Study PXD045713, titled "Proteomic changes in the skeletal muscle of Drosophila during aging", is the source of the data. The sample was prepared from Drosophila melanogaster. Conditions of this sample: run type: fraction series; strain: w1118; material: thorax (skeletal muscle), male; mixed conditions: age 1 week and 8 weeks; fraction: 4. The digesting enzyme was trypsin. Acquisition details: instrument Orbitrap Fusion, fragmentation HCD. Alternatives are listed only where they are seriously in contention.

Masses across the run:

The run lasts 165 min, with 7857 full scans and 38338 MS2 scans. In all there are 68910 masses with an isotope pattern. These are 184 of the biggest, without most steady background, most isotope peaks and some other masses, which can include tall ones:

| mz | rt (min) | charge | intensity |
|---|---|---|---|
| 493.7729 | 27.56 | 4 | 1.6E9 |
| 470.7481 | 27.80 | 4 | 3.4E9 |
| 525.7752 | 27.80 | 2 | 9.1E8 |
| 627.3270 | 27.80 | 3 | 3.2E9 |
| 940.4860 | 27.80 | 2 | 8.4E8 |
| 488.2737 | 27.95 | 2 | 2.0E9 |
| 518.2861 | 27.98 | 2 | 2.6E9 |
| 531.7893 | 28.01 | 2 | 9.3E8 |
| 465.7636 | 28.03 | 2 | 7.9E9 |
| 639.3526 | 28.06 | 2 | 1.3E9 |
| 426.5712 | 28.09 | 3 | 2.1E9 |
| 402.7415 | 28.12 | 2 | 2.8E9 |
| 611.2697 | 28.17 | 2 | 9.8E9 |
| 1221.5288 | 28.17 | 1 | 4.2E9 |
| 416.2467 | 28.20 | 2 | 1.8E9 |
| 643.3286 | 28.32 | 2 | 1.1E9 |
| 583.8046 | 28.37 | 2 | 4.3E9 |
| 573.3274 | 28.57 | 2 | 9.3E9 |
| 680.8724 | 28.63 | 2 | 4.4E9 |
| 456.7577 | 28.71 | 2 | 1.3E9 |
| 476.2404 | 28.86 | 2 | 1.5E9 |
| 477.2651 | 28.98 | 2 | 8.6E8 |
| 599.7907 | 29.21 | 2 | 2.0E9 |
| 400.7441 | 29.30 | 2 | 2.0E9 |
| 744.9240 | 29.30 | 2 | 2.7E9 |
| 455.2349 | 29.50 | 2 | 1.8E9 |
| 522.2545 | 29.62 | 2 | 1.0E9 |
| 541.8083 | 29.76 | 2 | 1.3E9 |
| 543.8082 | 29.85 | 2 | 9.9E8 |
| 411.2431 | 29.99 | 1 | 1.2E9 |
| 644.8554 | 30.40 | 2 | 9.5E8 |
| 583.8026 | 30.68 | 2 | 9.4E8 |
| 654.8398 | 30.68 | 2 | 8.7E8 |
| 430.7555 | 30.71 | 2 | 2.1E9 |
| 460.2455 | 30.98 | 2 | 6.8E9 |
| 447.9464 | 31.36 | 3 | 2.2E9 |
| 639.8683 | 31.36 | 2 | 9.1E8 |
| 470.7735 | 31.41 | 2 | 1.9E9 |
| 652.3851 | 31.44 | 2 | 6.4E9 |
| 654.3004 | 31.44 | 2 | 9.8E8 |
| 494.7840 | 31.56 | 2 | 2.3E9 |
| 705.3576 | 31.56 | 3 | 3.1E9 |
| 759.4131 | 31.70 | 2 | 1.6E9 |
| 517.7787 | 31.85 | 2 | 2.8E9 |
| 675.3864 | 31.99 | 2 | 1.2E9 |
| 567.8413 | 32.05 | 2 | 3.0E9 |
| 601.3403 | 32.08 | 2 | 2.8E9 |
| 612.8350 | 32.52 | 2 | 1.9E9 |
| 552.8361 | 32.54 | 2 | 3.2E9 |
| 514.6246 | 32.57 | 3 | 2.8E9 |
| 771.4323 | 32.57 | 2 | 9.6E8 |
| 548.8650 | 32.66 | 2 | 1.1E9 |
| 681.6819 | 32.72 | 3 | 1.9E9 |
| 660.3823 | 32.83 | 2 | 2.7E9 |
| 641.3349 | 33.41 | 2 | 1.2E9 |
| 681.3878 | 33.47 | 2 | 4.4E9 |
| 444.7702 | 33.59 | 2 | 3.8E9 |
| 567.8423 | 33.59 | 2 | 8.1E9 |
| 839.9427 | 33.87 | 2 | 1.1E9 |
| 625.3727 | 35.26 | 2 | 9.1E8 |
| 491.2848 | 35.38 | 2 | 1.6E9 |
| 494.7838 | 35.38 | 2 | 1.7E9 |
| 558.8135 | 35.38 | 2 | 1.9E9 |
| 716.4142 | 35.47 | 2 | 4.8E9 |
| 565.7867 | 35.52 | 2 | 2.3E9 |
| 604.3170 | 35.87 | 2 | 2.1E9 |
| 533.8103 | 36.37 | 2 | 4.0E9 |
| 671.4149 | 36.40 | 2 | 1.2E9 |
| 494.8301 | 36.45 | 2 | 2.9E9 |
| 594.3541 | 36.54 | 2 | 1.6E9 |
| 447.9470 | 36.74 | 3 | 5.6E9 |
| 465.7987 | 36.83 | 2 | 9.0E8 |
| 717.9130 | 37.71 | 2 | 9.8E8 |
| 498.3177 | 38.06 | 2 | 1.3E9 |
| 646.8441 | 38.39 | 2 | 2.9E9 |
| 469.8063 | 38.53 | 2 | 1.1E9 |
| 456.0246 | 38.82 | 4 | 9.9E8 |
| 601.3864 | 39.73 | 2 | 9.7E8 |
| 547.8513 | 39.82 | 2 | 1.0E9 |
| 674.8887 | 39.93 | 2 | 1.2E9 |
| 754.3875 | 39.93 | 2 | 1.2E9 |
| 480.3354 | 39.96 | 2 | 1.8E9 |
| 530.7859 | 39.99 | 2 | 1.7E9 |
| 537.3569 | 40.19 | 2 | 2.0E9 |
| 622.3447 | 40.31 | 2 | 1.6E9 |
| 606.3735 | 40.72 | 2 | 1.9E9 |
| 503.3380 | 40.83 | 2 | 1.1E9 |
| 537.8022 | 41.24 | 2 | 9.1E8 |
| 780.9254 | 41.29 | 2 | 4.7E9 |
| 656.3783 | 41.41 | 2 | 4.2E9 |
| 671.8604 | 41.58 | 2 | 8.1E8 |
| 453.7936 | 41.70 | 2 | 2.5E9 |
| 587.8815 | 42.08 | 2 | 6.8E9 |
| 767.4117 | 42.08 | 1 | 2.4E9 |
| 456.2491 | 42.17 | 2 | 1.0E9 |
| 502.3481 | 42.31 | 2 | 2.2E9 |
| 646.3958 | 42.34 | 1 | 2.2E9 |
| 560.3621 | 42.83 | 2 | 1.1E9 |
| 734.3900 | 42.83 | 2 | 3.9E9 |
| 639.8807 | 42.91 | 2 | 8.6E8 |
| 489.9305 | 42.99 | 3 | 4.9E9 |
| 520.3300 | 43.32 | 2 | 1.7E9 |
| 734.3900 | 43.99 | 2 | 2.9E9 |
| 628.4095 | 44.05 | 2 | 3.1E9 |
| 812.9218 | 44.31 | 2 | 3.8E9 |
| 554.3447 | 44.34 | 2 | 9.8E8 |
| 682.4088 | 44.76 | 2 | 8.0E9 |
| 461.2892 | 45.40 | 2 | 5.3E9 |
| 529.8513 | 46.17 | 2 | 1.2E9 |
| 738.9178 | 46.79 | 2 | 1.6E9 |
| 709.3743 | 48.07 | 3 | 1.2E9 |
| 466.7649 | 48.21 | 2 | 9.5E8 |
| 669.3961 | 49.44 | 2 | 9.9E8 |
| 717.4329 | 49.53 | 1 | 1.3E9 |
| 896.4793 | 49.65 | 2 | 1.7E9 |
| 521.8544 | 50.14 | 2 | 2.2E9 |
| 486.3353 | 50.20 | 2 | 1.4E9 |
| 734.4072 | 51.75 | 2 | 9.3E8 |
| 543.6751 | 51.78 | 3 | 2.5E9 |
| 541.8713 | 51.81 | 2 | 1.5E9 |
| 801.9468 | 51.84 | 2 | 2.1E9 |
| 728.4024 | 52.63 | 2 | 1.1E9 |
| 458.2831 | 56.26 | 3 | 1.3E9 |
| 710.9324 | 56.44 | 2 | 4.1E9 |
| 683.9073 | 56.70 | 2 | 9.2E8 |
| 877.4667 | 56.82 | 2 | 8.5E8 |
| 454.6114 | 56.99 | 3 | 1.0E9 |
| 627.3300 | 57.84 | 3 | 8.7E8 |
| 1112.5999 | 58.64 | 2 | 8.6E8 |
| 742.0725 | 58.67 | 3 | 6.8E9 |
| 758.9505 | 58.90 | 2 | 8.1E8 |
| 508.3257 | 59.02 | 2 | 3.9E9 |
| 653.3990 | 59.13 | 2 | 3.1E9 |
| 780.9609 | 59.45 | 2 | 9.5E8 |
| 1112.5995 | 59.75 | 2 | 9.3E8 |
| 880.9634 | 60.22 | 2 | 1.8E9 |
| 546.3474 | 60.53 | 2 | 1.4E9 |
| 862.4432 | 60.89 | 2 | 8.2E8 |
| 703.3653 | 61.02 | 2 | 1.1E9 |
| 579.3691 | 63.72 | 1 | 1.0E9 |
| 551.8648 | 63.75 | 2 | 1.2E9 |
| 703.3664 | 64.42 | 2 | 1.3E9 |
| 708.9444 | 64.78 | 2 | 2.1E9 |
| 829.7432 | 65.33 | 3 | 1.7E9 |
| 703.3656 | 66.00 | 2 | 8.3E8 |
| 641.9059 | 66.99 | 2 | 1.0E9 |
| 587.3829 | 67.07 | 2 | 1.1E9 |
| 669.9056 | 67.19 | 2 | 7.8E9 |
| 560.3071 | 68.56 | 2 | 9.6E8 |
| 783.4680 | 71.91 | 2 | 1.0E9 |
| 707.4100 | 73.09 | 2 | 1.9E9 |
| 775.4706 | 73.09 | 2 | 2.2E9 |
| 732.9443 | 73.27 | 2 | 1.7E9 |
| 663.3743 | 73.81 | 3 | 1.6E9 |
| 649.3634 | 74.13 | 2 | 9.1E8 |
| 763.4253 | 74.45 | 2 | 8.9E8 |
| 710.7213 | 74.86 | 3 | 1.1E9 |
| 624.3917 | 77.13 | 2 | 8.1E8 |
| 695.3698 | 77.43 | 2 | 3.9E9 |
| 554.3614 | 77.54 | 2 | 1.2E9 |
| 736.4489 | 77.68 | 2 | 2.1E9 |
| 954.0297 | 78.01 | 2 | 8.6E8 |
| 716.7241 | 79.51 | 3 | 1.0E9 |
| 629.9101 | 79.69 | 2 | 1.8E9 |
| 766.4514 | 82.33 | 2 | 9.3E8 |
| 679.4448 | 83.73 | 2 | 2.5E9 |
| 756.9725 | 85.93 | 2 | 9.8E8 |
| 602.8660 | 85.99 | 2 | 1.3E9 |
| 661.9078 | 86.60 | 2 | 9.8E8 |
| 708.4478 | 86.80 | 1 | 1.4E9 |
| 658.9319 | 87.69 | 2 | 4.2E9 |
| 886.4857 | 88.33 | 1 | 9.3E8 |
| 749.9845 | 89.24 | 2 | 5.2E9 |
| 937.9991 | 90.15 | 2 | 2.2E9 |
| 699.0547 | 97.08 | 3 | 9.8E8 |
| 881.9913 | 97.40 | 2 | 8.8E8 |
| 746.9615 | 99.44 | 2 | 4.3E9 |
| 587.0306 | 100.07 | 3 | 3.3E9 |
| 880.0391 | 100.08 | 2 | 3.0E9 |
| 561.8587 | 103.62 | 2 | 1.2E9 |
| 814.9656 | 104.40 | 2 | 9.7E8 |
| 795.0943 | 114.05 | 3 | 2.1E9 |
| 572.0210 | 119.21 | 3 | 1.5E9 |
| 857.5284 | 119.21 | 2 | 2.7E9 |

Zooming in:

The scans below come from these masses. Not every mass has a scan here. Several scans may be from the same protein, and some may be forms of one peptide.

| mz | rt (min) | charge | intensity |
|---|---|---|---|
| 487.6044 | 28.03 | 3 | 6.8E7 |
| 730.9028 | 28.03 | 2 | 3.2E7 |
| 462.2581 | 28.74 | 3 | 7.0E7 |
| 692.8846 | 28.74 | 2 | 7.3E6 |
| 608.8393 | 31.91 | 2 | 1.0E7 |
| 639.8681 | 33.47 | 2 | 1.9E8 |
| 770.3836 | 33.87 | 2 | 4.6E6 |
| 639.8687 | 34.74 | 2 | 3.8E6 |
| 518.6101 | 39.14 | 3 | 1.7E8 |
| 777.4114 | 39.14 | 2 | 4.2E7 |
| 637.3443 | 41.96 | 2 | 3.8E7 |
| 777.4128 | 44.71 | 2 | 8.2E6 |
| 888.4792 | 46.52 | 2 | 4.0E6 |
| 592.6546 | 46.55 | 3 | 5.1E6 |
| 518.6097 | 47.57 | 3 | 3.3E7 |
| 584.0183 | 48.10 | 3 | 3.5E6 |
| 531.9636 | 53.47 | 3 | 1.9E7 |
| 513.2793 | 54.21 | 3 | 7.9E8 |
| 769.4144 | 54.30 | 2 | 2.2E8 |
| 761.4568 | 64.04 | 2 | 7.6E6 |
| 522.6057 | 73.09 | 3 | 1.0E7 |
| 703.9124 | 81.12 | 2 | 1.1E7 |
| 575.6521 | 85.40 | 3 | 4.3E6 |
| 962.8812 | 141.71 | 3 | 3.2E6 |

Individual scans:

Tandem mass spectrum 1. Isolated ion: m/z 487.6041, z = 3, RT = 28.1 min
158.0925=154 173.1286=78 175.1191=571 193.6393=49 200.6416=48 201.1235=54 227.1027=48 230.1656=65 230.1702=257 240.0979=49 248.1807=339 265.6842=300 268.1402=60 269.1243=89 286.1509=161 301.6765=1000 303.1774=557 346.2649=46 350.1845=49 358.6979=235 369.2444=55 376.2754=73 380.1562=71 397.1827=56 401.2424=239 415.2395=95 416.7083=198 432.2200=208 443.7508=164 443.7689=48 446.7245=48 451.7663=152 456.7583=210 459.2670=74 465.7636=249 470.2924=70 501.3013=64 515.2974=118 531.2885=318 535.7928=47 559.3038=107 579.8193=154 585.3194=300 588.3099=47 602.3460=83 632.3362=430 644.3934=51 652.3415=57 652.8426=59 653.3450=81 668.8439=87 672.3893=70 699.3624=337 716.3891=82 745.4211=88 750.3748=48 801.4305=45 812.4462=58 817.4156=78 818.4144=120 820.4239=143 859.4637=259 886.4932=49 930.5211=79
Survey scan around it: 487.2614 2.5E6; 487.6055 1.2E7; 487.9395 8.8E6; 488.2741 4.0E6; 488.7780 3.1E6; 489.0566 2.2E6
Best hit: [TMT6plex]-RTDNLTVEQR
Est. probability: 99%
Next best: none close
Source protein: Putative SERF-like protein (CG17931, Q9VEW2)
Matched peaks:
301.6765: b3(2+)
175.1191: y1
303.1774: y2
632.3362: y5
699.3624: b4-NH3
531.2885: y4
585.3194: b3-NH3
859.4637: y7
230.1702: tag ion
465.7636: b6(2+)
358.6979: b4(2+)
456.7583: b6-H2O(2+)
432.2200: y3
286.1509: y2-NH3
579.8193: b8(2+)
158.0925: y1-NH3
515.2974: b7(2+)
415.2395: b5(2+)
745.4211: y6
602.3460: b3
716.3891: b4
930.5211: b6
173.1286: internal TV-CO
470.2924: b2-NH3
812.4462: b5-NH3
201.1235: internal TV
193.6393: b1(2+)
350.1845: b4-NH3(2+)

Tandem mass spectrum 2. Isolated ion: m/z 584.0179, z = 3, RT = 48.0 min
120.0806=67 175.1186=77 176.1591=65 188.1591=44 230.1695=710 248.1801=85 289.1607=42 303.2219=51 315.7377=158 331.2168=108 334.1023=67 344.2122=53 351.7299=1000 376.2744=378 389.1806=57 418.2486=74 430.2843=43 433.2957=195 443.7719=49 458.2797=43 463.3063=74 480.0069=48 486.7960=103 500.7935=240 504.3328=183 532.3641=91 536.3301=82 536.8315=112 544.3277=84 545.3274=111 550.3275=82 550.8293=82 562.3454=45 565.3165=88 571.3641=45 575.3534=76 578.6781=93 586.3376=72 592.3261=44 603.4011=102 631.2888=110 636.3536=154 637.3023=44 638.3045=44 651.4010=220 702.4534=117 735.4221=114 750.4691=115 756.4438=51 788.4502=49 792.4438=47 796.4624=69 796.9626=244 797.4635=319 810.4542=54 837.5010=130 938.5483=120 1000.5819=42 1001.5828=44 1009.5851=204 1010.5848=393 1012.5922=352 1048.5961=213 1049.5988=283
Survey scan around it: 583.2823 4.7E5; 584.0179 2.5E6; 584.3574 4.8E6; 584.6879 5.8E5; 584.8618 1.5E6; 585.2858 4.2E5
Best hit: [TMT6plex]-K[TMT6plex]DPSNVFQK[TMT6plex]
Est. probability: 99%
Next best: none close
Source protein: Vacuolar protein sorting-associated protein 41 homolog (lt, Q7PL76)
Matched peaks:
351.7299: b2(2+)
230.1695: tag ion
376.2744: y1
500.7935: b5(2+)
651.4010: y3
1048.5961: y7
504.3328: y2
702.4534: b2
750.4691: y4
550.3275: b6(2+)
550.8293: b6(2+) iso1
120.0806: imm(F)
443.7719: b4(2+)
1001.5828: b5 iso1
1000.5819: b5

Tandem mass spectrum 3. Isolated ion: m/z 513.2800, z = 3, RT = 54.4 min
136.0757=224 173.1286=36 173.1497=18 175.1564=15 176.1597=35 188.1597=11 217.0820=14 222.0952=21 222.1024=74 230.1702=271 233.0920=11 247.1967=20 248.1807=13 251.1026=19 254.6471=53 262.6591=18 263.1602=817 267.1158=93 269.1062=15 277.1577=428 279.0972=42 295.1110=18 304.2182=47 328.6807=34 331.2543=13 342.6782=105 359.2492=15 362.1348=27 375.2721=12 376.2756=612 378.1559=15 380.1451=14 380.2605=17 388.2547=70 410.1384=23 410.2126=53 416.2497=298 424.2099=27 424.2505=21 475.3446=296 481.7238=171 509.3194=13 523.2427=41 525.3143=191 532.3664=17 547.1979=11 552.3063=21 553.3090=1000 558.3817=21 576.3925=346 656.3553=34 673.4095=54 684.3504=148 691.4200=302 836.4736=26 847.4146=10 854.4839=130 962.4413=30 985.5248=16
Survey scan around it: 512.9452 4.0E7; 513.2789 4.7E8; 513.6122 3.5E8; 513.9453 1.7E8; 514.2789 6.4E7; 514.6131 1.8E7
Best hit: [TMT6plex]-WHMYDTVK[TMT6plex]
Est. probability: 99%
Next best: none close
Source protein: Succinate dehydrogenase [ubiquinone] flavoprotein subunit, mitochondrial (SdhA, Q94523)
Matched peaks:
553.3090: b2
376.2756: y1
277.1577: b2(2+)
576.3925: y3
691.4200: y4
416.2497: b1
475.3446: y2
230.1702: tag ion
136.0757: imm(Y)
525.3143: a2
481.7238: b5(2+)
684.3504: b3
854.4839: y5
342.6782: b3(2+)
267.1158: internal MY-CO
388.2547: a1
673.4095: y4-H2O
279.0972: internal YD
523.2427: b6-H2O(2+)
656.3553: a3
962.4413: b5
362.1348: internal YDT-H2O
424.2099: b4(2+)
836.4736: y5-H2O
410.1384: internal MYD
558.3817: y3-H2O
251.1026: internal YD-CO
295.1110: internal MY
985.5248: y6
359.2492: y1-NH3
269.1062: internal HM
217.0820: internal DT
380.1451: internal YDT
547.1979: internal HMYD
847.4146: b4

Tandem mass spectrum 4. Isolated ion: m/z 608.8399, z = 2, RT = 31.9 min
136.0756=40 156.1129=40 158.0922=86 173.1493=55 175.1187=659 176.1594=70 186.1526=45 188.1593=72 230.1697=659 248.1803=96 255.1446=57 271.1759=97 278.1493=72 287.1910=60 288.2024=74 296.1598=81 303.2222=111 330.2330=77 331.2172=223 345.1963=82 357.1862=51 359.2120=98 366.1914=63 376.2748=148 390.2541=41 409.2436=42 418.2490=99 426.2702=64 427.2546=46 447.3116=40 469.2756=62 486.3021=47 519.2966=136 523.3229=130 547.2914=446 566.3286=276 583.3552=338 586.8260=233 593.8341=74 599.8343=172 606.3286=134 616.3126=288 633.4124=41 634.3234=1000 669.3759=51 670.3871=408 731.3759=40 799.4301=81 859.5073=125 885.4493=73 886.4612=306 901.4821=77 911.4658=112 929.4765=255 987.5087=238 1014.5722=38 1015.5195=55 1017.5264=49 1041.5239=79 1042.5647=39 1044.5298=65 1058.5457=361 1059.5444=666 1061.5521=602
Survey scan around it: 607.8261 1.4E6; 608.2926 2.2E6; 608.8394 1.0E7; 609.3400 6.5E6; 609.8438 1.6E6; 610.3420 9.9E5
Best hit: [TMT6plex]-TSESPPTLR
Est. probability: 99%
Next best: none close
Source protein: RE40670p (Q5U190)
Matched peaks:
634.3234: b4
230.1697: tag ion
175.1187: y1
547.2914: b3
670.3871: y6
583.3552: y5
886.4612: y8
616.3126: b4-H2O
566.3286: y5-NH3
929.4765: b7
331.2172: b1
599.8343: precursor-H2O(2+)
519.2966: a3
606.3286: a4
911.4658: b7-H2O
303.2222: a1
418.2490: b2
271.1759: y2-NH3
158.0922: y1-NH3
296.1598: internal PPT
799.4301: y7
901.4821: a7
288.2024: y2
278.1493: internal PPT-H2O
469.2756: y4-NH3
486.3021: y4
409.2436: internal PPTL
390.2541: a2
731.3759: b5
1042.5647: b8

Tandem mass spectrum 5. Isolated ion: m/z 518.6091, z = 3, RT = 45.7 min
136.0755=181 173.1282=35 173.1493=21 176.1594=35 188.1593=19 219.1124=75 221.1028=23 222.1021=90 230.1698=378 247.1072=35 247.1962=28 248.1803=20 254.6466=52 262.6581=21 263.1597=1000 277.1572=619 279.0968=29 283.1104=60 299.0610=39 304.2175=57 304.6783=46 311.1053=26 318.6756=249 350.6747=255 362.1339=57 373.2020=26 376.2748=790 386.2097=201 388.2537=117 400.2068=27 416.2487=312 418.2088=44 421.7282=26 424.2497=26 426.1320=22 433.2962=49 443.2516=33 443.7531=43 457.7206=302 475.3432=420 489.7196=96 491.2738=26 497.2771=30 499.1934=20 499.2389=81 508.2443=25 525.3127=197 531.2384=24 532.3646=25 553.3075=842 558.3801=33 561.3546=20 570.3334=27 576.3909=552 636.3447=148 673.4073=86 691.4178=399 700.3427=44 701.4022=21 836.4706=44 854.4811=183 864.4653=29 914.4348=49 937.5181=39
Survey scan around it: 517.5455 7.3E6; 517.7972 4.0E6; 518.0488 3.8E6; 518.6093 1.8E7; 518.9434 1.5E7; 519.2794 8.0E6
Against scan 3, this peptide measures about 15.99 Da heavier. Shared peaks include that scan's b1, b2, b2(2+), y1, y2, y3, y4 and y5. Shifted by that mass, divided by the ion's charge: that scan's b3 to 700.3427, b3(2+) to 350.6747, b5(2+) to 489.7196.
Best hit: [TMT6plex]-WHM[Oxidation]YDTVK[TMT6plex]
Est. probability: 99%
Next best: none close
Source protein: Succinate dehydrogenase [ubiquinone] flavoprotein subunit, mitochondrial (SdhA, Q94523)
Matched peaks:
553.3075: b2
376.2748: y1
277.1572: b2(2+)
576.3909: y3
475.3432: y2
691.4178: y4
230.1698: tag ion
416.2487: b1
350.6747: b3(2+)
525.3127: a2
854.4811: y5
136.0755: imm(Y)
636.3447: b3-CH4SO
388.2537: a1
489.7196: b5(2+)
673.4073: y4-H2O
283.1104: internal M[Oxidation]Y-CO
914.4348: b5-CH4SO
700.3427: b3
836.4706: y5-H2O
937.5181: y6-CH4SO
558.3801: y3-H2O
497.2771: precursor-CH4SO(3+)
279.0968: internal YD
311.1053: internal M[Oxidation]Y
531.2384: b6-H2O(2+)
426.1320: internal M[Oxidation]YD

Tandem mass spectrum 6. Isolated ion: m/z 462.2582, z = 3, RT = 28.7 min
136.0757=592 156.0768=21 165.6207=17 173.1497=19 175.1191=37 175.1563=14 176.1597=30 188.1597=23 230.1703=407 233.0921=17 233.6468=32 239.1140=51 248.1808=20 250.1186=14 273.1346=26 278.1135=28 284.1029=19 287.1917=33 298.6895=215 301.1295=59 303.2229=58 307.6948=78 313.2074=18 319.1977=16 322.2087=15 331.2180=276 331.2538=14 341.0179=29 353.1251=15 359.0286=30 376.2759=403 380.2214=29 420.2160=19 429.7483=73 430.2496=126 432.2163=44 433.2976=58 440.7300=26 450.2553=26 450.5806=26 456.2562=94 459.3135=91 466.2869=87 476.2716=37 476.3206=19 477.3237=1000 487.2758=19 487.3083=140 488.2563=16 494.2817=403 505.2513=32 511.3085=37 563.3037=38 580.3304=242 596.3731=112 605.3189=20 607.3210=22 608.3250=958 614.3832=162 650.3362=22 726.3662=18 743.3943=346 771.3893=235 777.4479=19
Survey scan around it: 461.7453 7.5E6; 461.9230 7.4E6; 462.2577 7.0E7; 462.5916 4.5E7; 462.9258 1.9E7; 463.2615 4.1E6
Best hit: [TMT6plex]-TYNYHTK[TMT6plex]
Est. probability: 99%
Next best: none close
Source protein: Flightin (fln, P35554)
Matched peaks:
477.3237: y2
608.3250: b3
136.0757: imm(Y)
230.1703: tag ion
376.2759: y1
494.2817: b2
743.3943: a4
331.2180: b1
580.3304: a3
771.3893: b4
298.6895: y3-H2O(2+)
614.3832: y3
596.3731: y3-H2O
456.2562: precursor-H2O(3+)
459.3135: y2-H2O
466.2869: a2
307.6948: y3(2+)
301.1295: internal YH
303.2229: a1
239.1140: internal HT
476.2716: b2-H2O
505.2513: b6(2+)
380.2214: y4-H2O(2+)
278.1135: internal YN
273.1346: internal YH-CO
777.4479: y4
250.1186: internal YN-CO

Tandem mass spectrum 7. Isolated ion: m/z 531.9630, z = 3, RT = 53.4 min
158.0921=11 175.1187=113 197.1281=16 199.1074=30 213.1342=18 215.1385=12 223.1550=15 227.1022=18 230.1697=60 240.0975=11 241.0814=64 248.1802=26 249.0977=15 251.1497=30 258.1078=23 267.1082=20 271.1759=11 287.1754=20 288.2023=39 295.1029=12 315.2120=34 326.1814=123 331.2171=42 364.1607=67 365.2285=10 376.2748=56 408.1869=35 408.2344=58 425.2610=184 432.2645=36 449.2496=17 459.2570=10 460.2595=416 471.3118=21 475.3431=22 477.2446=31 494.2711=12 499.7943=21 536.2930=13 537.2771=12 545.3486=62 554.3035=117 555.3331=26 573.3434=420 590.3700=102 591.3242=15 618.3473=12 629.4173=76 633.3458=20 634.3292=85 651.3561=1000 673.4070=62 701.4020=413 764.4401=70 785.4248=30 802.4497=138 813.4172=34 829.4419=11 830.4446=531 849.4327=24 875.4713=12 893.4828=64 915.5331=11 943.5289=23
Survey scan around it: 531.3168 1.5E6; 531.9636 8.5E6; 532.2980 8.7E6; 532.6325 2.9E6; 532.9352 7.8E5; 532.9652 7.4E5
Best hit: [TMT6plex]-TELQEIPEHLR
Est. probability: 99%
Next best: none close
Source protein: Small ribosomal subunit protein uS10m (mRpS10, Q9VFB2)
Matched peaks:
651.3561: y5
830.4446: b5
573.3434: b3
460.2595: b2
701.4020: b4
425.2610: y3
802.4497: a5
326.1814: y5(2+)
554.3035: y4
175.1187: y1
634.3292: y5-NH3
764.4401: y6
364.1607: internal PEH
893.4828: y7
673.4070: a4
545.3486: a3
230.1697: tag ion
408.2344: y3-NH3
331.2171: b1
288.2023: y2
432.2645: a2
813.4172: b5-NH3
477.2446: internal IPEH
251.1497: internal HL
199.1074: internal PE-CO
555.3331: b3-H2O
258.1078: internal QE
943.5289: b6
633.3458: y5-H2O
267.1082: internal EH
213.1342: y3(2+)
227.1022: internal PE
223.1550: internal HL-CO
249.0977: internal EH-H2O
536.2930: y4-H2O
875.4713: y7-H2O
537.2771: y4-NH3
158.0921: y1-NH3
240.0975: internal QE-H2O
915.5331: a6
271.1759: y2-NH3

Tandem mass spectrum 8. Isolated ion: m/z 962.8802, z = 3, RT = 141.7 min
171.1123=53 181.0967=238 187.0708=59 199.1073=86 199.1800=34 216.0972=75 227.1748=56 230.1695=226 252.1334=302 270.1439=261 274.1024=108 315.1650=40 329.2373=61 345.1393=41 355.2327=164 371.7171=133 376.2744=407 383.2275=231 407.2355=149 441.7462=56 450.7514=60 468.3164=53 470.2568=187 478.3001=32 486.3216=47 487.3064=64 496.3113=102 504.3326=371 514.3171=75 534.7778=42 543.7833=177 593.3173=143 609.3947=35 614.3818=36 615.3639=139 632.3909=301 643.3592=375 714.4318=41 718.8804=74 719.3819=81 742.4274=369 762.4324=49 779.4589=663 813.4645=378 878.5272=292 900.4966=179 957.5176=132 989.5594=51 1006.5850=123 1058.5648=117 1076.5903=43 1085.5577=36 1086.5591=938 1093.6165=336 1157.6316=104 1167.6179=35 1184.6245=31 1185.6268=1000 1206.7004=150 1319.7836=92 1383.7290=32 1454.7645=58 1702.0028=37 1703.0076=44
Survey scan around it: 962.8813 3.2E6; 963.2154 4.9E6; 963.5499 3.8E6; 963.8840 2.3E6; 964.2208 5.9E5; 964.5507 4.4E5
Best hit: [TMT6plex]-VGGAEVASGEVPTAILLSQVFQQK[TMT6plex]
Est. probability: 99%
Next best: none close
Source protein: LOBE (PRAS40, Q7JXA2)
Matched peaks:
1185.6268: b11
1086.5591: b10
779.4589: y4
376.2744: y1
813.4645: b7
643.3592: b5
504.3326: y2
742.4274: b6
1093.6165: y7
252.1334: internal PTA-H2O
632.3909: y3
878.5272: y5
270.1439: internal PTA
181.0967: internal PT-H2O
383.2275: internal PTAI
230.1695: tag ion
900.4966: b8
1206.7004: y8
615.3639: y3-NH3
957.5176: b9
1006.5850: y6
1058.5648: a10
274.1024: internal SGE
1157.6316: a11
496.3113: b4-H2O
1319.7836: y9
199.1073: internal PT
514.3171: b4
216.0972: internal SQ
487.3064: y2-NH3
329.2373: b1
187.0708: internal GE
1454.7645: b14
227.1748: internal IL
171.1123: internal VA
989.5594: y6-NH3
762.4324: y4-NH3
486.3216: y2-H2O
1703.0076: y13 iso1
1076.5903: y7-NH3
714.4318: a6
345.1393: internal ASGE
315.1650: internal SQV
1702.0028: y13
614.3818: y3-H2O
609.3947: internal PTAILL
1167.6179: b11-H2O
199.1800: internal IL-CO
1383.7290: b13

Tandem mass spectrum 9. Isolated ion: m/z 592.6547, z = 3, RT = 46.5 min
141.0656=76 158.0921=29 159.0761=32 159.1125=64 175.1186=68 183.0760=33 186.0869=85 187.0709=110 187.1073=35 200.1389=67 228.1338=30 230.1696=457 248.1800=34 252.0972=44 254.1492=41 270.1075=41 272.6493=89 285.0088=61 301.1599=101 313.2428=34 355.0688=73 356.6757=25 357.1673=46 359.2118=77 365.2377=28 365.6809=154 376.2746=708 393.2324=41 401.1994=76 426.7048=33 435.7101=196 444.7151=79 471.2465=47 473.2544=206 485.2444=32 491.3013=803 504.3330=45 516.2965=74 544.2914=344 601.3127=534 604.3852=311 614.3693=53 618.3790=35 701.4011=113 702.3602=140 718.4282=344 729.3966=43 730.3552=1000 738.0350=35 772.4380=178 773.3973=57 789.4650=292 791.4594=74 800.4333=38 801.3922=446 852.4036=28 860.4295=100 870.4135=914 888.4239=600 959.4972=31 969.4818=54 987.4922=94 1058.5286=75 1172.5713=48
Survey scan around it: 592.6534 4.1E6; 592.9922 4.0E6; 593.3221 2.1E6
Best hit: [TMT6plex]-ENAGEASVANLDK[TMT6plex]
Est. probability: 99%
Next best: none close
Source protein: Succinate dehydrogenase [ubiquinone] flavoprotein subunit, mitochondrial (SdhA, Q94523)
Matched peaks:
730.3552: b5
870.4135: b7-H2O
491.3013: y2
376.2746: y1
888.4239: b7
601.3127: b4
230.1696: tag ion
801.3922: b6
718.4282: y4
544.2914: b3
604.3852: y3
789.4650: y5
473.2544: b2
772.4380: y5-NH3
702.3602: a5
701.4011: y4-NH3
187.0709: internal GE
860.4295: a7
987.4922: b8
186.0869: internal NA
359.2118: b1
141.0656: internal AS-H2O
1058.5286: b9
516.2965: a3
200.1389: internal NL-CO
159.1125: internal SV-CO
773.3973: a6
969.4818: b8-H2O
1172.5713: b10
187.1073: internal SV
159.0761: internal AS
959.4972: a8
228.1338: internal NL
158.0921: internal NA-CO

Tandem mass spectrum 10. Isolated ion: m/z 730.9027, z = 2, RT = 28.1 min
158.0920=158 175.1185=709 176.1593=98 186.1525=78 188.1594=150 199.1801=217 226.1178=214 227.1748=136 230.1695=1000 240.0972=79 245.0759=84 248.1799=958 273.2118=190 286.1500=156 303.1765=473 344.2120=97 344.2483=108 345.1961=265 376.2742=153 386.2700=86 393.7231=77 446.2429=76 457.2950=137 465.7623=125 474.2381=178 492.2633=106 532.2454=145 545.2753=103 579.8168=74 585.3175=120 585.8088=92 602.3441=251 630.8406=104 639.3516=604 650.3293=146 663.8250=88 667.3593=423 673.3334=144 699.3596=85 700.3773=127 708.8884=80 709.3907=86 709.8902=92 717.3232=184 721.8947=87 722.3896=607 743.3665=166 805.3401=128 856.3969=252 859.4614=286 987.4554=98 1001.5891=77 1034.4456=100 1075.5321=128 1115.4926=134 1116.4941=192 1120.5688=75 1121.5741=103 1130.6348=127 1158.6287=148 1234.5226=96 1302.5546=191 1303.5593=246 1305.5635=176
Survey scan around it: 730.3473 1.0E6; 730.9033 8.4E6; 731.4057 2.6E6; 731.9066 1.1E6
The same neutral mass as scan 1, at another charge and at about the same time. Shared peaks include scan 1's b3, b6(2+), b8(2+), y1, y2 and y7.
Best hit: [TMT6plex]-RTDNLTVEQR
Est. probability: 95%
Next best: none close
Source protein: Putative SERF-like protein (CG17931, Q9VEW2)
Matched peaks:
230.1695: tag ion
175.1185: y1
722.3896: precursor-NH3(2+)
303.1765: y2
859.4614: y7
602.3441: b3
158.0920: y1-NH3
286.1500: y2-NH3
1158.6287: b8
1075.5321: y9
1130.6348: a8
465.7623: b6(2+)
585.3175: b3-NH3
721.8947: precursor-H2O(2+)
386.2700: b1
699.3596: b4-NH3
579.8168: b8(2+)

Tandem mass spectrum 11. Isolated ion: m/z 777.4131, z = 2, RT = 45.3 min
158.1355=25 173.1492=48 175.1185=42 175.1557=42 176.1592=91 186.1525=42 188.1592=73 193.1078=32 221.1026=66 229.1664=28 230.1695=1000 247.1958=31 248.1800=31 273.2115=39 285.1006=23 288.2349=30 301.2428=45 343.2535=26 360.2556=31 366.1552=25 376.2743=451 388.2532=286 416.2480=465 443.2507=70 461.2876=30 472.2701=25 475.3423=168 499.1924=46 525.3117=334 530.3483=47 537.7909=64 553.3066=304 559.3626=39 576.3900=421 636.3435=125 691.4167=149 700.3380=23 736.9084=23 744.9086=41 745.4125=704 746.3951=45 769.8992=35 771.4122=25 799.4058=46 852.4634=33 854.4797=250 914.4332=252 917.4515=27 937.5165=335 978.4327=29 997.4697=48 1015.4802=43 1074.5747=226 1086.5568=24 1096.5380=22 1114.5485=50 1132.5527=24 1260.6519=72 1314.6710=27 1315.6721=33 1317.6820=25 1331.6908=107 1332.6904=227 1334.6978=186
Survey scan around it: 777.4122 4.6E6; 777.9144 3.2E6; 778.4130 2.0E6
Same neutral mass as scan 5, at another charge and at about the same time. Recurring here: that scan's b1, b2, b3, y1, y2, y3, y4 and y5.
Best hit: [TMT6plex]-WHM[Oxidation]YDTVK[TMT6plex]
Est. probability: 99%
Next best: none close
Source protein: Succinate dehydrogenase [ubiquinone] flavoprotein subunit, mitochondrial (SdhA, Q94523)
Matched peaks:
230.1695: tag ion
745.4125: precursor-CH4SO(2+)
416.2480: b1
376.2743: y1
576.3900: y3
937.5165: y6-CH4SO
525.3117: a2
553.3066: b2
388.2532: a1
914.4332: b5-CH4SO
854.4797: y5
1074.5747: y7-CH4SO
475.3423: y2
691.4167: y4
636.3435: b3-CH4SO
1114.5485: b7-CH4SO
799.4058: b4-CH4SO
1015.4802: b6-CH4SO
559.3626: y3-NH3
978.4327: b5
700.3380: b3

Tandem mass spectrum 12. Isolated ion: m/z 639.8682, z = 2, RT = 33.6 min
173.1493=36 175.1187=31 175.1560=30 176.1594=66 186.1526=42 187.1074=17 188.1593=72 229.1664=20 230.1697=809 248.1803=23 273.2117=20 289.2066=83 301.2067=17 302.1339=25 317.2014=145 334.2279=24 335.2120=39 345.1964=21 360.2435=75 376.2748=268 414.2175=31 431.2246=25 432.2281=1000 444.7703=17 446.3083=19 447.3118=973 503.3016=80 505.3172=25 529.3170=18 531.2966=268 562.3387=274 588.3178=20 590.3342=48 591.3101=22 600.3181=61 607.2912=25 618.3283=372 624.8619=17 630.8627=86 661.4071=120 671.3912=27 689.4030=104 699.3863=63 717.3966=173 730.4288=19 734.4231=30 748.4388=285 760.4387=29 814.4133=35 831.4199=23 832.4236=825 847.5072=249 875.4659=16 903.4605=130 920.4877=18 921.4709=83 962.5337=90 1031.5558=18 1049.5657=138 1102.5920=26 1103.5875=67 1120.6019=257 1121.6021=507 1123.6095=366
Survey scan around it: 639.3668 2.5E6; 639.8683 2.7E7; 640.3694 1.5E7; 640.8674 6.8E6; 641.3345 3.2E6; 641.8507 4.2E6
Best hit: [TMT6plex]-SDVSVDAK[TMT6plex]
Est. probability: 99%
Next best: none close
Source protein: LD35843p (Dmel\CG8187, Q7K1W5)
Matched peaks:
432.2281: b2
447.3118: y2
832.4236: b6
230.1697: tag ion
618.3283: b4
748.4388: y5
562.3387: y3
376.2748: y1
531.2966: b3
847.5072: y6
717.3966: b5
317.2014: b1
903.4605: b7
661.4071: y4
689.4030: a5
962.5337: y7
630.8627: precursor-H2O(2+)
289.2066: a1
503.3016: a3
699.3863: b5-H2O
600.3181: b4-H2O
590.3342: a4
814.4133: b6-H2O
414.2175: b2-H2O
302.1339: internal DVS
730.4288: y5-H2O
187.1074: internal VS
875.4659: a7

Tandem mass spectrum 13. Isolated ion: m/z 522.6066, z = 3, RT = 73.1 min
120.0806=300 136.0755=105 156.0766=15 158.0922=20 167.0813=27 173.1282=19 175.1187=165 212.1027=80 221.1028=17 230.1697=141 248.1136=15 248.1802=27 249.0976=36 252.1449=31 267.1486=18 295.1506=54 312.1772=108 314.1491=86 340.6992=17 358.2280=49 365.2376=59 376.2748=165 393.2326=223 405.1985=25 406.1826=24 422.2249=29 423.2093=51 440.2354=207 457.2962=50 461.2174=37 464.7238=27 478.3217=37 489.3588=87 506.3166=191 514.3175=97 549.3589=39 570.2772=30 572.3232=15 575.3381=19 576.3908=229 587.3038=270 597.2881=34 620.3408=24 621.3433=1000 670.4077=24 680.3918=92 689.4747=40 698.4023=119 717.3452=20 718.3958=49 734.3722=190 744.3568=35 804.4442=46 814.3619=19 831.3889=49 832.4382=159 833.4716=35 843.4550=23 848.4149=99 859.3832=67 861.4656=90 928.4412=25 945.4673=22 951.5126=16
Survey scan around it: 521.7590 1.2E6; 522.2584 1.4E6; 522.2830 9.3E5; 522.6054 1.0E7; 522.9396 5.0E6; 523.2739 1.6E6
Best hit: [TMT6plex]-YLDPNFFQHR
Est. probability: 99%
Next best: none close
Source protein: Transmembrane 9 superfamily member (TM9SF3, Q9VRN1)
Matched peaks:
621.3433: b3
120.0806: imm(F)
587.3038: y4
393.2326: b1
440.2354: y3
506.3166: b2
734.3722: y5
175.1187: y1
832.4382: b5
230.1697: tag ion
312.1772: y2
136.0755: imm(Y)
848.4149: y6
212.1027: internal PN
365.2376: a1
295.1506: y2-NH3
423.2093: y3-NH3
831.3889: y6-NH3
718.3958: b4
804.4442: a5
478.3217: a2
570.2772: y4-NH3
422.2249: y3-H2O
464.7238: y7-NH3(2+)
928.4412: y7-NH3
945.4673: y7
717.3452: y5-NH3
158.0922: y1-NH3

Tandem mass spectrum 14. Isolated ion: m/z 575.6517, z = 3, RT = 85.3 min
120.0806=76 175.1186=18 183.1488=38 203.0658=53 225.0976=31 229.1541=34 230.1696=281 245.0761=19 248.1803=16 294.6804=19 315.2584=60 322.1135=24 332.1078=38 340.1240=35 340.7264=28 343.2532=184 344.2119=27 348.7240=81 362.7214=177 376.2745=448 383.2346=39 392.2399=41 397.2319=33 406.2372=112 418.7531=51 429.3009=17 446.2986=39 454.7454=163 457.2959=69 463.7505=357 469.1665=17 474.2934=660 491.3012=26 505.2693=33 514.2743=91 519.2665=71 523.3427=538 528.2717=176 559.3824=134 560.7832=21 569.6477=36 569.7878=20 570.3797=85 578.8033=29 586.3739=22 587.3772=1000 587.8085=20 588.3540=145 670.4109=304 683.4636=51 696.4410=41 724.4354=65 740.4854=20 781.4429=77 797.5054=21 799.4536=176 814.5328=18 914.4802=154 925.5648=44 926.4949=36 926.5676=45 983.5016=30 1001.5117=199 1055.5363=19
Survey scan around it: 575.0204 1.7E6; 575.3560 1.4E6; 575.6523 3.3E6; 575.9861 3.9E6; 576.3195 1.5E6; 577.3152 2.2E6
Best hit: [TMT6plex]-IMLHSDEFFK[TMT6plex]
Est. probability: 99%
Next best: none close
Source protein: Protein Mo25 (Mo25, P91891)
Matched peaks:
587.3772: b3
474.2934: b2
523.3427: y2
376.2745: y1
463.7505: b6(2+)
670.4109: y3
230.1696: tag ion
1001.5117: y6
343.2532: b1
362.7214: b4(2+)
799.4536: y4
528.2717: b7(2+)
454.7454: b6-H2O(2+)
914.4802: y5
559.3824: a3
406.2372: b5(2+)
781.4429: y4-H2O
120.0806: imm(F)
519.2665: b7-H2O(2+)
724.4354: b4
315.2584: a1
203.0658: internal SD
696.4410: a4
446.2986: a2
332.1078: internal SDE
926.4949: b6
569.6477: precursor-H2O(3+)
340.1240: internal HSD
397.2319: b5-H2O(2+)
225.0976: internal HS
983.5016: y6-H2O
322.1135: internal HSD-H2O
560.7832: y7-H2O(2+)
569.7878: y7(2+)
245.0761: internal DE
1055.5363: b7
469.1665: internal HSDE

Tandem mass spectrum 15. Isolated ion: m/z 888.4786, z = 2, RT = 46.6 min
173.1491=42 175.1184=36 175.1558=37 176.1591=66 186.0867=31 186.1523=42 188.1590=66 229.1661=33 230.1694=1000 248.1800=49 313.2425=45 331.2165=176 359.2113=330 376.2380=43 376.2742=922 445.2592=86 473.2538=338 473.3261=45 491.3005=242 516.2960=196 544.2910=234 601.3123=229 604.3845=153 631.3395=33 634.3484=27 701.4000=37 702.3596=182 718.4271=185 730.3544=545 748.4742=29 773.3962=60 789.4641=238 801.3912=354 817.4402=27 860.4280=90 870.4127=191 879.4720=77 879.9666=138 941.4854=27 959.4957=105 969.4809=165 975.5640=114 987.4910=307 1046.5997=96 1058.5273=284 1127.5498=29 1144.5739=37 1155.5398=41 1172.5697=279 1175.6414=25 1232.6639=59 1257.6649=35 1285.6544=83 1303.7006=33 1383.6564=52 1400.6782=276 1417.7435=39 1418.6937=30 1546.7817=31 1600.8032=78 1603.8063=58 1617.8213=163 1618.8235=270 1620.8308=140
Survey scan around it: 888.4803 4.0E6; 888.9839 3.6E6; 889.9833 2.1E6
Same neutral mass as scan 9, in a different charge state and at about the same time. Shared peaks include that scan's b8, b9, b10, y1, y2, y3, y4 and y5.
Best hit: [TMT6plex]-ENAGEASVANLDK[TMT6plex]
Est. probability: 99%
Next best: none close
Source protein: Succinate dehydrogenase [ubiquinone] flavoprotein subunit, mitochondrial (SdhA, Q94523)
Matched peaks:
230.1694: tag ion
376.2742: y1
730.3544: b5
801.3912: b6
473.2538: b2
359.2113: b1
987.4910: b8
1058.5273: b9
1172.5697: b10
1400.6782: b12
491.3005: y2
789.4641: y5
544.2910: b3
601.3123: b4
516.2960: a3
870.4127: b7-H2O
718.4271: y4
702.3596: a5
331.2165: a1
969.4809: b8-H2O
604.3845: y3
879.9666: precursor-NH3(2+)
975.5640: y7
959.4957: a8
1046.5997: y8
445.2592: a2
1285.6544: b11
879.4720: precursor-H2O(2+)
773.3962: a6
1232.6639: y10
1383.6564: b12-NH3
1155.5398: b10-NH3
1417.7435: y12
701.4000: y4-NH3
1144.5739: a10
1257.6649: a11
1303.7006: y11
186.0867: internal NA
1175.6414: y9

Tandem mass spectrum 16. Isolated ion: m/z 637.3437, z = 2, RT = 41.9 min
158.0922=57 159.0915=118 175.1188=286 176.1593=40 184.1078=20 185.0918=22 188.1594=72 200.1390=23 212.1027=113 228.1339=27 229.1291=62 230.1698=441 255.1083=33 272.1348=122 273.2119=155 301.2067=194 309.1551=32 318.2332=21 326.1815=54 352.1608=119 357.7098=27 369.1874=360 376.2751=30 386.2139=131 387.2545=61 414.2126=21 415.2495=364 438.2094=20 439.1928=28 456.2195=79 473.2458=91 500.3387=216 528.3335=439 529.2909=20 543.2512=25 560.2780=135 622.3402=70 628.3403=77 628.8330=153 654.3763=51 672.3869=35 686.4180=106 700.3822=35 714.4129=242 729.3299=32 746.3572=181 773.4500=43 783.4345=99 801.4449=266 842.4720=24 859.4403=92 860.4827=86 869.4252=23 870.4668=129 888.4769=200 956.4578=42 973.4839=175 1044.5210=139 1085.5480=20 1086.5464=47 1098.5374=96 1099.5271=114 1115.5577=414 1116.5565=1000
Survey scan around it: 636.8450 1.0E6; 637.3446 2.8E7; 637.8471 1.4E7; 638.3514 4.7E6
Best hit: [TMT6plex]-ANLWSSPNR
Est. probability: 99%
Next best: none close
Source protein: Attacin-A (AttA, P45884) (or a close relative)
Matched peaks:
230.1698: tag ion
528.3335: b3
415.2495: b2
369.1874: y3-NH3
175.1188: y1
801.4449: b5
714.4129: b4
500.3387: a3
888.4769: b6
301.2067: b1
746.3572: y6
973.4839: y8
273.2119: a1
628.8330: precursor-NH3(2+)
560.2780: y5
386.2139: y3
870.4668: b6-H2O
272.1348: y2-NH3
159.0915: imm(W)
212.1027: internal PN
686.4180: a4
783.4345: b5-H2O
859.4403: y7
473.2458: y4
860.4827: a6
456.2195: y4-NH3
628.3403: precursor-H2O(2+)
387.2545: a2
158.0922: y1-NH3
773.4500: a5
956.4578: y8-NH3
729.3299: y6-NH3
228.1339: internal NL
543.2512: y5-NH3
200.1390: internal NL-CO
185.0918: internal SP
414.2126: internal NLW
184.1078: internal PN-CO

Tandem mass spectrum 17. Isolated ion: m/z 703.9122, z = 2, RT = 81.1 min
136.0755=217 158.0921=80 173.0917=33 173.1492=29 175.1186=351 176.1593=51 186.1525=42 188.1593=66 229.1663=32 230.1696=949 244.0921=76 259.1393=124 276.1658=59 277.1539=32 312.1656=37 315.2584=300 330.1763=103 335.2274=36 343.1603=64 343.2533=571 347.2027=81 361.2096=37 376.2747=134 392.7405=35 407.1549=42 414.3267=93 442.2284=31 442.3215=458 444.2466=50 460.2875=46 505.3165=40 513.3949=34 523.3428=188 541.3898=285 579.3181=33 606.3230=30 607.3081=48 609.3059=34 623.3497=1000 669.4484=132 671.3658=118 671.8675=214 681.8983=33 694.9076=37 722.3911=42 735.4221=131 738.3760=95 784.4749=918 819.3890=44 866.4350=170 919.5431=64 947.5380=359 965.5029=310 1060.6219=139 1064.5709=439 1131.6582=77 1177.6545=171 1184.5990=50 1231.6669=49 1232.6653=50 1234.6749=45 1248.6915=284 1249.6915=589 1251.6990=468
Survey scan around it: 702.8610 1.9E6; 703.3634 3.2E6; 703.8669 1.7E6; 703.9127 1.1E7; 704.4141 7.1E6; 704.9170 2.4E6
Best hit: [TMT6plex]-LVVQDYLATR
Est. probability: 99%
Next best: none close
Source protein: RE40670p (Q5U190)
Matched peaks:
623.3497: y5
230.1696: tag ion
784.4749: b5
343.2533: b1
442.3215: b2
1064.5709: y9
947.5380: b6
175.1186: y1
965.5029: y8
315.2584: a1
541.3898: b3
136.0755: imm(Y)
866.4350: y7
1060.6219: b7
669.4484: b4
259.1393: y2-NH3
330.1763: y3-NH3
738.3760: y6
414.3267: a2
347.2027: y3
158.0921: y1-NH3
1131.6582: b8
244.0921: internal QD
343.1603: internal VQD
919.5431: a6
276.1658: y2
460.2875: y4
407.1549: internal QDY
694.9076: precursor-H2O(2+)
513.3949: a3
173.0917: internal AT
277.1539: internal YL
442.2284: internal VVQD
606.3230: y5-NH3

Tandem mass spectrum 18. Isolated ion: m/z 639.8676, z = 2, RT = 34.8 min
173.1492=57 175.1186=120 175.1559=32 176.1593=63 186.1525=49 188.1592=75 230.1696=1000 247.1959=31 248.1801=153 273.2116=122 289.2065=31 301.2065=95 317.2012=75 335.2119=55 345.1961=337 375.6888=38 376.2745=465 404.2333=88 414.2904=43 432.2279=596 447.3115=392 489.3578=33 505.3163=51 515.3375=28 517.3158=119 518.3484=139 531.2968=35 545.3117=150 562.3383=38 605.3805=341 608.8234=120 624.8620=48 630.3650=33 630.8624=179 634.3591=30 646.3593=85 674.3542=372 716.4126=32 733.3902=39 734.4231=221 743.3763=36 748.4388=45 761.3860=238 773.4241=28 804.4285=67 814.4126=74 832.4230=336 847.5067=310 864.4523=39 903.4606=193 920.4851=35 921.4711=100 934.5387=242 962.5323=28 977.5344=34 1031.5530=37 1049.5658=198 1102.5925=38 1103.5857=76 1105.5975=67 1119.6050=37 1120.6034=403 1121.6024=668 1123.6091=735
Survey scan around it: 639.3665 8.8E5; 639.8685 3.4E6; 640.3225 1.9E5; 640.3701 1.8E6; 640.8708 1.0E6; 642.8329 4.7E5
Same precursor as scan 12. Recurring here: scan 12's b6, b7, y1, y2, y3, y5, y6 and y7.
Best hit: [TMT6plex]-SDVSVDAK[TMT6plex]
Est. probability: 99%
Next best: none close
Source protein: LD35843p (Dmel\CG8187, Q7K1W5)
Matched peaks:
230.1696: tag ion
432.2279: b2
376.2745: y1
447.3115: y2
832.4230: b6
847.5067: y6
903.4606: b7
630.8624: precursor-H2O(2+)
545.3117: y3-NH3
404.2333: a2
317.2012: b1
814.4126: b6-H2O
804.4285: a6
748.4388: y5
562.3383: y3
531.2968: b3
289.2065: a1
962.5323: y7

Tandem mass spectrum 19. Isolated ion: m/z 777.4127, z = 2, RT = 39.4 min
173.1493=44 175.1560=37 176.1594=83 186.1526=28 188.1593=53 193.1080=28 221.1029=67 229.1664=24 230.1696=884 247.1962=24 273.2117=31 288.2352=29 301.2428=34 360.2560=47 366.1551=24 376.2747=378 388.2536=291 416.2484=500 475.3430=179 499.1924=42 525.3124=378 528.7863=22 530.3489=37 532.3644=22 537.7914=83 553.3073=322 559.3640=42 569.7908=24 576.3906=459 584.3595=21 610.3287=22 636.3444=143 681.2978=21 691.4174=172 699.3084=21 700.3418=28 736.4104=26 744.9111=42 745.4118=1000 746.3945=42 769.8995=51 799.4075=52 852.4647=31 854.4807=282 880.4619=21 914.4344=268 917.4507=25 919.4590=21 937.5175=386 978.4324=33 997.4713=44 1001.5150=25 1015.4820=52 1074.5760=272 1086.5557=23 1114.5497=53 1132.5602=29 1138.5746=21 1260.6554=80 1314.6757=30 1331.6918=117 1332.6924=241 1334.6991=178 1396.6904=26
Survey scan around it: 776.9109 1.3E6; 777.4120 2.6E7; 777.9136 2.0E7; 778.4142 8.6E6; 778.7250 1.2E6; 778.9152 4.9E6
The same precursor as scan 11, but 6 min earlier. Shared peaks include that scan's b2, b3, b5, y1, y2, y3, y4 and y5.
Best hit: [TMT6plex]-WHM[Oxidation]YDTVK[TMT6plex]
Est. probability: 99%
Next best: none close
Source protein: Succinate dehydrogenase [ubiquinone] flavoprotein subunit, mitochondrial (SdhA, Q94523)
Matched peaks:
745.4118: precursor-CH4SO(2+)
230.1696: tag ion
416.2484: b1
576.3906: y3
937.5175: y6-CH4SO
525.3124: a2
376.2747: y1
553.3073: b2
388.2536: a1
854.4807: y5
1074.5760: y7-CH4SO
914.4344: b5-CH4SO
475.3430: y2
691.4174: y4
636.3444: b3-CH4SO
537.7914: y7-CH4SO(2+)
1114.5497: b7-CH4SO
1015.4820: b6-CH4SO
799.4075: b4-CH4SO
559.3640: y3-NH3
978.4324: b5
700.3418: b3
1001.5150: y6
569.7908: y7(2+)
1138.5746: y7

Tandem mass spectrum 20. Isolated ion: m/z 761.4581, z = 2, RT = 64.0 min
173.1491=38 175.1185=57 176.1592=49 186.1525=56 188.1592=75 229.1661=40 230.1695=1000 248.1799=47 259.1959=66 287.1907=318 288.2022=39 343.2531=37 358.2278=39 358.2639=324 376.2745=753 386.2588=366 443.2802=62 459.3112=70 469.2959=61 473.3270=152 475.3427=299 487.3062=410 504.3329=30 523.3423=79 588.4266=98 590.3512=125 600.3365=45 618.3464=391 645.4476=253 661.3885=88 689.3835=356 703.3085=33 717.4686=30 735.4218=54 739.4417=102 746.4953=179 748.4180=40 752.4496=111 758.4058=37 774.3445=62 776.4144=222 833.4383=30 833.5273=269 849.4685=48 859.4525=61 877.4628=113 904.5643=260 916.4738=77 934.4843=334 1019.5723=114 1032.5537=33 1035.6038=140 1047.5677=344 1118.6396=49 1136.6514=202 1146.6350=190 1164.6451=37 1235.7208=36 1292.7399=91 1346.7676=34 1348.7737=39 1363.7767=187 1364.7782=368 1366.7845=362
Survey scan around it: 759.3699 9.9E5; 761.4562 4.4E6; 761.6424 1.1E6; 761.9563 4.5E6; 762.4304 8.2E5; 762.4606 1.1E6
Best hit: [TMT6plex]-GVTMASTGLVK[TMT6plex]
Est. probability: 99%
Next best: none close
Source protein: Protein lin-54 homolog (mip120, A1Z9E2)
Matched peaks:
230.1695: tag ion
376.2745: y1
487.3062: b3
618.3464: b4
386.2588: b2
689.3835: b5
1047.5677: b9
934.4843: b8
358.2639: a2
287.1907: b1
475.3427: y2
833.5273: y6
904.5643: y7
645.4476: y4
776.4144: b6
1136.6514: y9
1146.6350: b10
746.4953: y5
1035.6038: y8
590.3512: a4
1019.5723: a9
877.4628: b7
752.4496: precursor-H2O(2+)
588.4266: y3
661.3885: a5
916.4738: b8-H2O
459.3112: a3
259.1959: a1
859.4525: b7-H2O
469.2959: b3-H2O
1118.6396: y9-H2O
849.4685: a7
600.3365: b4-H2O
748.4180: a6
758.4058: b6-H2O
1235.7208: y10

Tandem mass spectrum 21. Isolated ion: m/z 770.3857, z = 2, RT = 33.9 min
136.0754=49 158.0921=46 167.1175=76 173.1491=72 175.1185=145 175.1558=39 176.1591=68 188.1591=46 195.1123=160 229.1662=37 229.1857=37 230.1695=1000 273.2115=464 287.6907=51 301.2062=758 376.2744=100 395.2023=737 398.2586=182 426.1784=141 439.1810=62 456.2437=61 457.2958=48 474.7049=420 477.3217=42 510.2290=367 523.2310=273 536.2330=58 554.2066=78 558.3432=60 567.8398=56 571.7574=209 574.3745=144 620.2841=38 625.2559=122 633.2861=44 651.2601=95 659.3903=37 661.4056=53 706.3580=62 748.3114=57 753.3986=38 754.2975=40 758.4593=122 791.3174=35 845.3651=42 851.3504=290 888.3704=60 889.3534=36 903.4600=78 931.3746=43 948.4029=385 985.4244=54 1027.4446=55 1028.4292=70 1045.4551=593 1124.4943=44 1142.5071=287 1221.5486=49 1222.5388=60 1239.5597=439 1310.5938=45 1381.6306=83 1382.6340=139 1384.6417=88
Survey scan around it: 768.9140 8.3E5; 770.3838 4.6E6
Best hit: [TMT6plex]-APPPPPEDDGYR
Est. probability: 99%
Next best: none close
Source protein: Flightin (fln, P35554)
Matched peaks:
230.1695: tag ion
301.2062: b1
395.2023: y3
1045.4551: y9
273.2115: a1
1239.5597: y11
474.7049: y8(2+)
948.4029: y8
510.2290: y4
851.3504: y7
1142.5071: y10
523.2310: y9(2+)
571.7574: y10(2+)
398.2586: b2
195.1123: internal PP
175.1185: y1
426.1784: y7(2+)
625.2559: y5
651.2601: internal PPPEDD
554.2066: internal PPEDD
167.1175: internal PP-CO
1028.4292: y9-NH3
439.1810: internal PPED
1222.5388: y11-NH3
536.2330: internal PPPED
1027.4446: y9-H2O
1221.5486: y11-H2O
136.0754: imm(Y)
158.0921: y1-NH3
1124.4943: y10-H2O
633.2861: internal PPPPED
931.3746: y8-NH3
754.2975: y6
620.2841: y11(2+)

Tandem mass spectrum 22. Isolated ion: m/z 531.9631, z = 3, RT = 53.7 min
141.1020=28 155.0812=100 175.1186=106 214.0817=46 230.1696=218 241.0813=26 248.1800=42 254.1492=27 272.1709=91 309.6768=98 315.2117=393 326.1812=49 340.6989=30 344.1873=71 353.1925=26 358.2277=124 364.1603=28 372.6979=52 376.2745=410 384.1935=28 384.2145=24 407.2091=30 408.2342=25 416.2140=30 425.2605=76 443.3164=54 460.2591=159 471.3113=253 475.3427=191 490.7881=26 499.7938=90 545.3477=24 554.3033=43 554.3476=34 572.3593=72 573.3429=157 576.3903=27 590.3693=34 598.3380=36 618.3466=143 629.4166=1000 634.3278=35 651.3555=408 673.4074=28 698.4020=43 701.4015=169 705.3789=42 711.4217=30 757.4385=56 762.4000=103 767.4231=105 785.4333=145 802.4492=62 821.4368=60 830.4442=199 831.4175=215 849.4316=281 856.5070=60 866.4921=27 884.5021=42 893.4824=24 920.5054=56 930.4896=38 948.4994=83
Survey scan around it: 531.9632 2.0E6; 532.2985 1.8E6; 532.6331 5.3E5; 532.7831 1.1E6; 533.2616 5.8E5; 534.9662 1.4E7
The same precursor as scan 7 and at about the same time. Shared peaks include that scan's b4, b5, y1, y3, y4, y5, y5(2+) and y7.
Best hit: [TMT6plex]-TELQEIPEHLR
Est. probability: 99%
Next best: none close
Source protein: Small ribosomal subunit protein uS10m (mRpS10, Q9VFB2)
Matched peaks:
651.3555: y5
230.1696: tag ion
830.4442: b5
701.4015: b4
460.2591: b2
573.3429: b3
175.1186: y1
425.2605: y3
802.4492: a5
326.1812: y5(2+)
554.3033: y4
634.3278: y5-NH3
364.1603: internal PEH
673.4074: a4
408.2342: y3-NH3
545.3477: a3
893.4824: y7

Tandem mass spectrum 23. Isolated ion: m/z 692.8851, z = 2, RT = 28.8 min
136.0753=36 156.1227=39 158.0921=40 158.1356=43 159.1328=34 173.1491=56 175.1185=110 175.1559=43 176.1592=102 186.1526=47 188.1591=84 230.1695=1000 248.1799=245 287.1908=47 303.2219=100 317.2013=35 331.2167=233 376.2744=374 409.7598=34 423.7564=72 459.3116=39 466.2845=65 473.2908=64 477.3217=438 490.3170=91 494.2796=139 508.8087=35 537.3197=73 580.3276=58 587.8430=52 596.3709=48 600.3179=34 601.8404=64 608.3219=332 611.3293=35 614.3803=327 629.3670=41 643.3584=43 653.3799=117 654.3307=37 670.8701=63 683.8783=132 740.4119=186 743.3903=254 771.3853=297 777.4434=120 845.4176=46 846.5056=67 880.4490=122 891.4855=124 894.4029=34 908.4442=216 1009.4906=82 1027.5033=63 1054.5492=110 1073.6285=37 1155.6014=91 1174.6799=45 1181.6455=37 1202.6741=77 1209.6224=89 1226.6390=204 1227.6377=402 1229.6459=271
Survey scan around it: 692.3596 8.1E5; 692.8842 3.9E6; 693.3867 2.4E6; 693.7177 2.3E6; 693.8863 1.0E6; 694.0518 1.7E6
The same neutral mass as scan 6, in a different charge state and at about the same time. Recurring here: that scan's b1, b2, b3, b4, y1, y2, y3 and y4.
Best hit: [TMT6plex]-TYNYHTK[TMT6plex]
Est. probability: 99%
Next best: none close
Source protein: Flightin (fln, P35554)
Matched peaks:
230.1695: tag ion
477.3217: y2
376.2744: y1
608.3219: b3
614.3803: y3
771.3853: b4
743.3903: a4
331.2167: b1
908.4442: b5
494.2796: b2
683.8783: precursor-H2O(2+)
891.4855: y5
880.4490: a5
777.4434: y4
1054.5492: y6
303.2219: a1
1009.4906: b6
466.2845: a2
580.3276: a3
596.3709: y3-H2O
459.3116: y2-H2O
136.0753: imm(Y)

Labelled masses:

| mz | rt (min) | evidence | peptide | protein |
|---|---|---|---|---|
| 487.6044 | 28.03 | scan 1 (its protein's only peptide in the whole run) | [TMT6plex]-RTDNLTVEQR | CG17931 (rests on one peptide) |
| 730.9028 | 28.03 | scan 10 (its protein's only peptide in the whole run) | [TMT6plex]-RTDNLTVEQR | CG17931 (rests on one peptide) |
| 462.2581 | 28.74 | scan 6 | [TMT6plex]-TYNYHTK[TMT6plex] | fln |
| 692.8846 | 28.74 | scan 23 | [TMT6plex]-TYNYHTK[TMT6plex] | fln |
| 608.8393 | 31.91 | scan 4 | [TMT6plex]-TSESPPTLR | RE40670p (Q5U190) |
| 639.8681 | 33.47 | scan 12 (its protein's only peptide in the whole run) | [TMT6plex]-SDVSVDAK[TMT6plex] | LD35843p (Q7K1W5) (rests on one peptide) |
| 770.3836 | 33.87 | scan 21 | [TMT6plex]-APPPPPEDDGYR | fln |
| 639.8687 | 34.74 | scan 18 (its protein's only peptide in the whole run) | [TMT6plex]-SDVSVDAK[TMT6plex] | LD35843p (Q7K1W5) (rests on one peptide) |
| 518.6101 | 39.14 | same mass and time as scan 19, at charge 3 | [TMT6plex]-WHM[Oxidation]YDTVK[TMT6plex] | SdhA |
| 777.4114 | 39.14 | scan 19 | [TMT6plex]-WHM[Oxidation]YDTVK[TMT6plex] | SdhA |
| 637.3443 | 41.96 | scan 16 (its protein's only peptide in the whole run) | [TMT6plex]-ANLWSSPNR | AttA (or a close relative) (rests on one peptide) |
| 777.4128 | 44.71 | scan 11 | [TMT6plex]-WHM[Oxidation]YDTVK[TMT6plex] | SdhA |
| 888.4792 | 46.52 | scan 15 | [TMT6plex]-ENAGEASVANLDK[TMT6plex] | SdhA |
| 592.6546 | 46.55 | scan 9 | [TMT6plex]-ENAGEASVANLDK[TMT6plex] | SdhA |
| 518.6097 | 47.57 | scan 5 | [TMT6plex]-WHM[Oxidation]YDTVK[TMT6plex] | SdhA |
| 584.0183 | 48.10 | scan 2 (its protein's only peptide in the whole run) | [TMT6plex]-K[TMT6plex]DPSNVFQK[TMT6plex] | lt (rests on one peptide) |
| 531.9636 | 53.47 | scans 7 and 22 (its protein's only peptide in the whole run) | [TMT6plex]-TELQEIPEHLR | mRpS10 (rests on one peptide) |
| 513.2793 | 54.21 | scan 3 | [TMT6plex]-WHMYDTVK[TMT6plex] | SdhA |
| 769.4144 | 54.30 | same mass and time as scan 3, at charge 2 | [TMT6plex]-WHMYDTVK[TMT6plex] | SdhA |
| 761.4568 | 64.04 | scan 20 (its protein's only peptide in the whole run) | [TMT6plex]-GVTMASTGLVK[TMT6plex] | mip120 (rests on one peptide) |
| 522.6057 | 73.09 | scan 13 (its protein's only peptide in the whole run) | [TMT6plex]-YLDPNFFQHR | TM9SF3 (rests on one peptide) |
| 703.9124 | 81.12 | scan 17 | [TMT6plex]-LVVQDYLATR | RE40670p (Q5U190) |
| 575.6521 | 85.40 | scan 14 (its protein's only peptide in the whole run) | [TMT6plex]-IMLHSDEFFK[TMT6plex] | Mo25 (rests on one peptide) |
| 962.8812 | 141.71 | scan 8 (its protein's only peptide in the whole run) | [TMT6plex]-VGGAEVASGEVPTAILLSQVFQQK[TMT6plex] | PRAS40 (rests on one peptide) |

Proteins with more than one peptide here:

- Scans 3, 5, 9, 11, 15 and 19: 2 peptides of Succinate dehydrogenase [ubiquinone] flavoprotein subunit, mitochondrial (SdhA, Q94523). These scans cover residues 118-125 and 484-496 of its 661 residues.
- Scans 4 and 17: 2 peptides of RE40670p (Q5U190). These scans cover residues 76-84 and 190-199 of its 686 residues.
- Scans 6, 21 and 23: 2 peptides of Flightin (fln, P35554). These scans cover residues 65-76 and 165-171 of its 182 residues.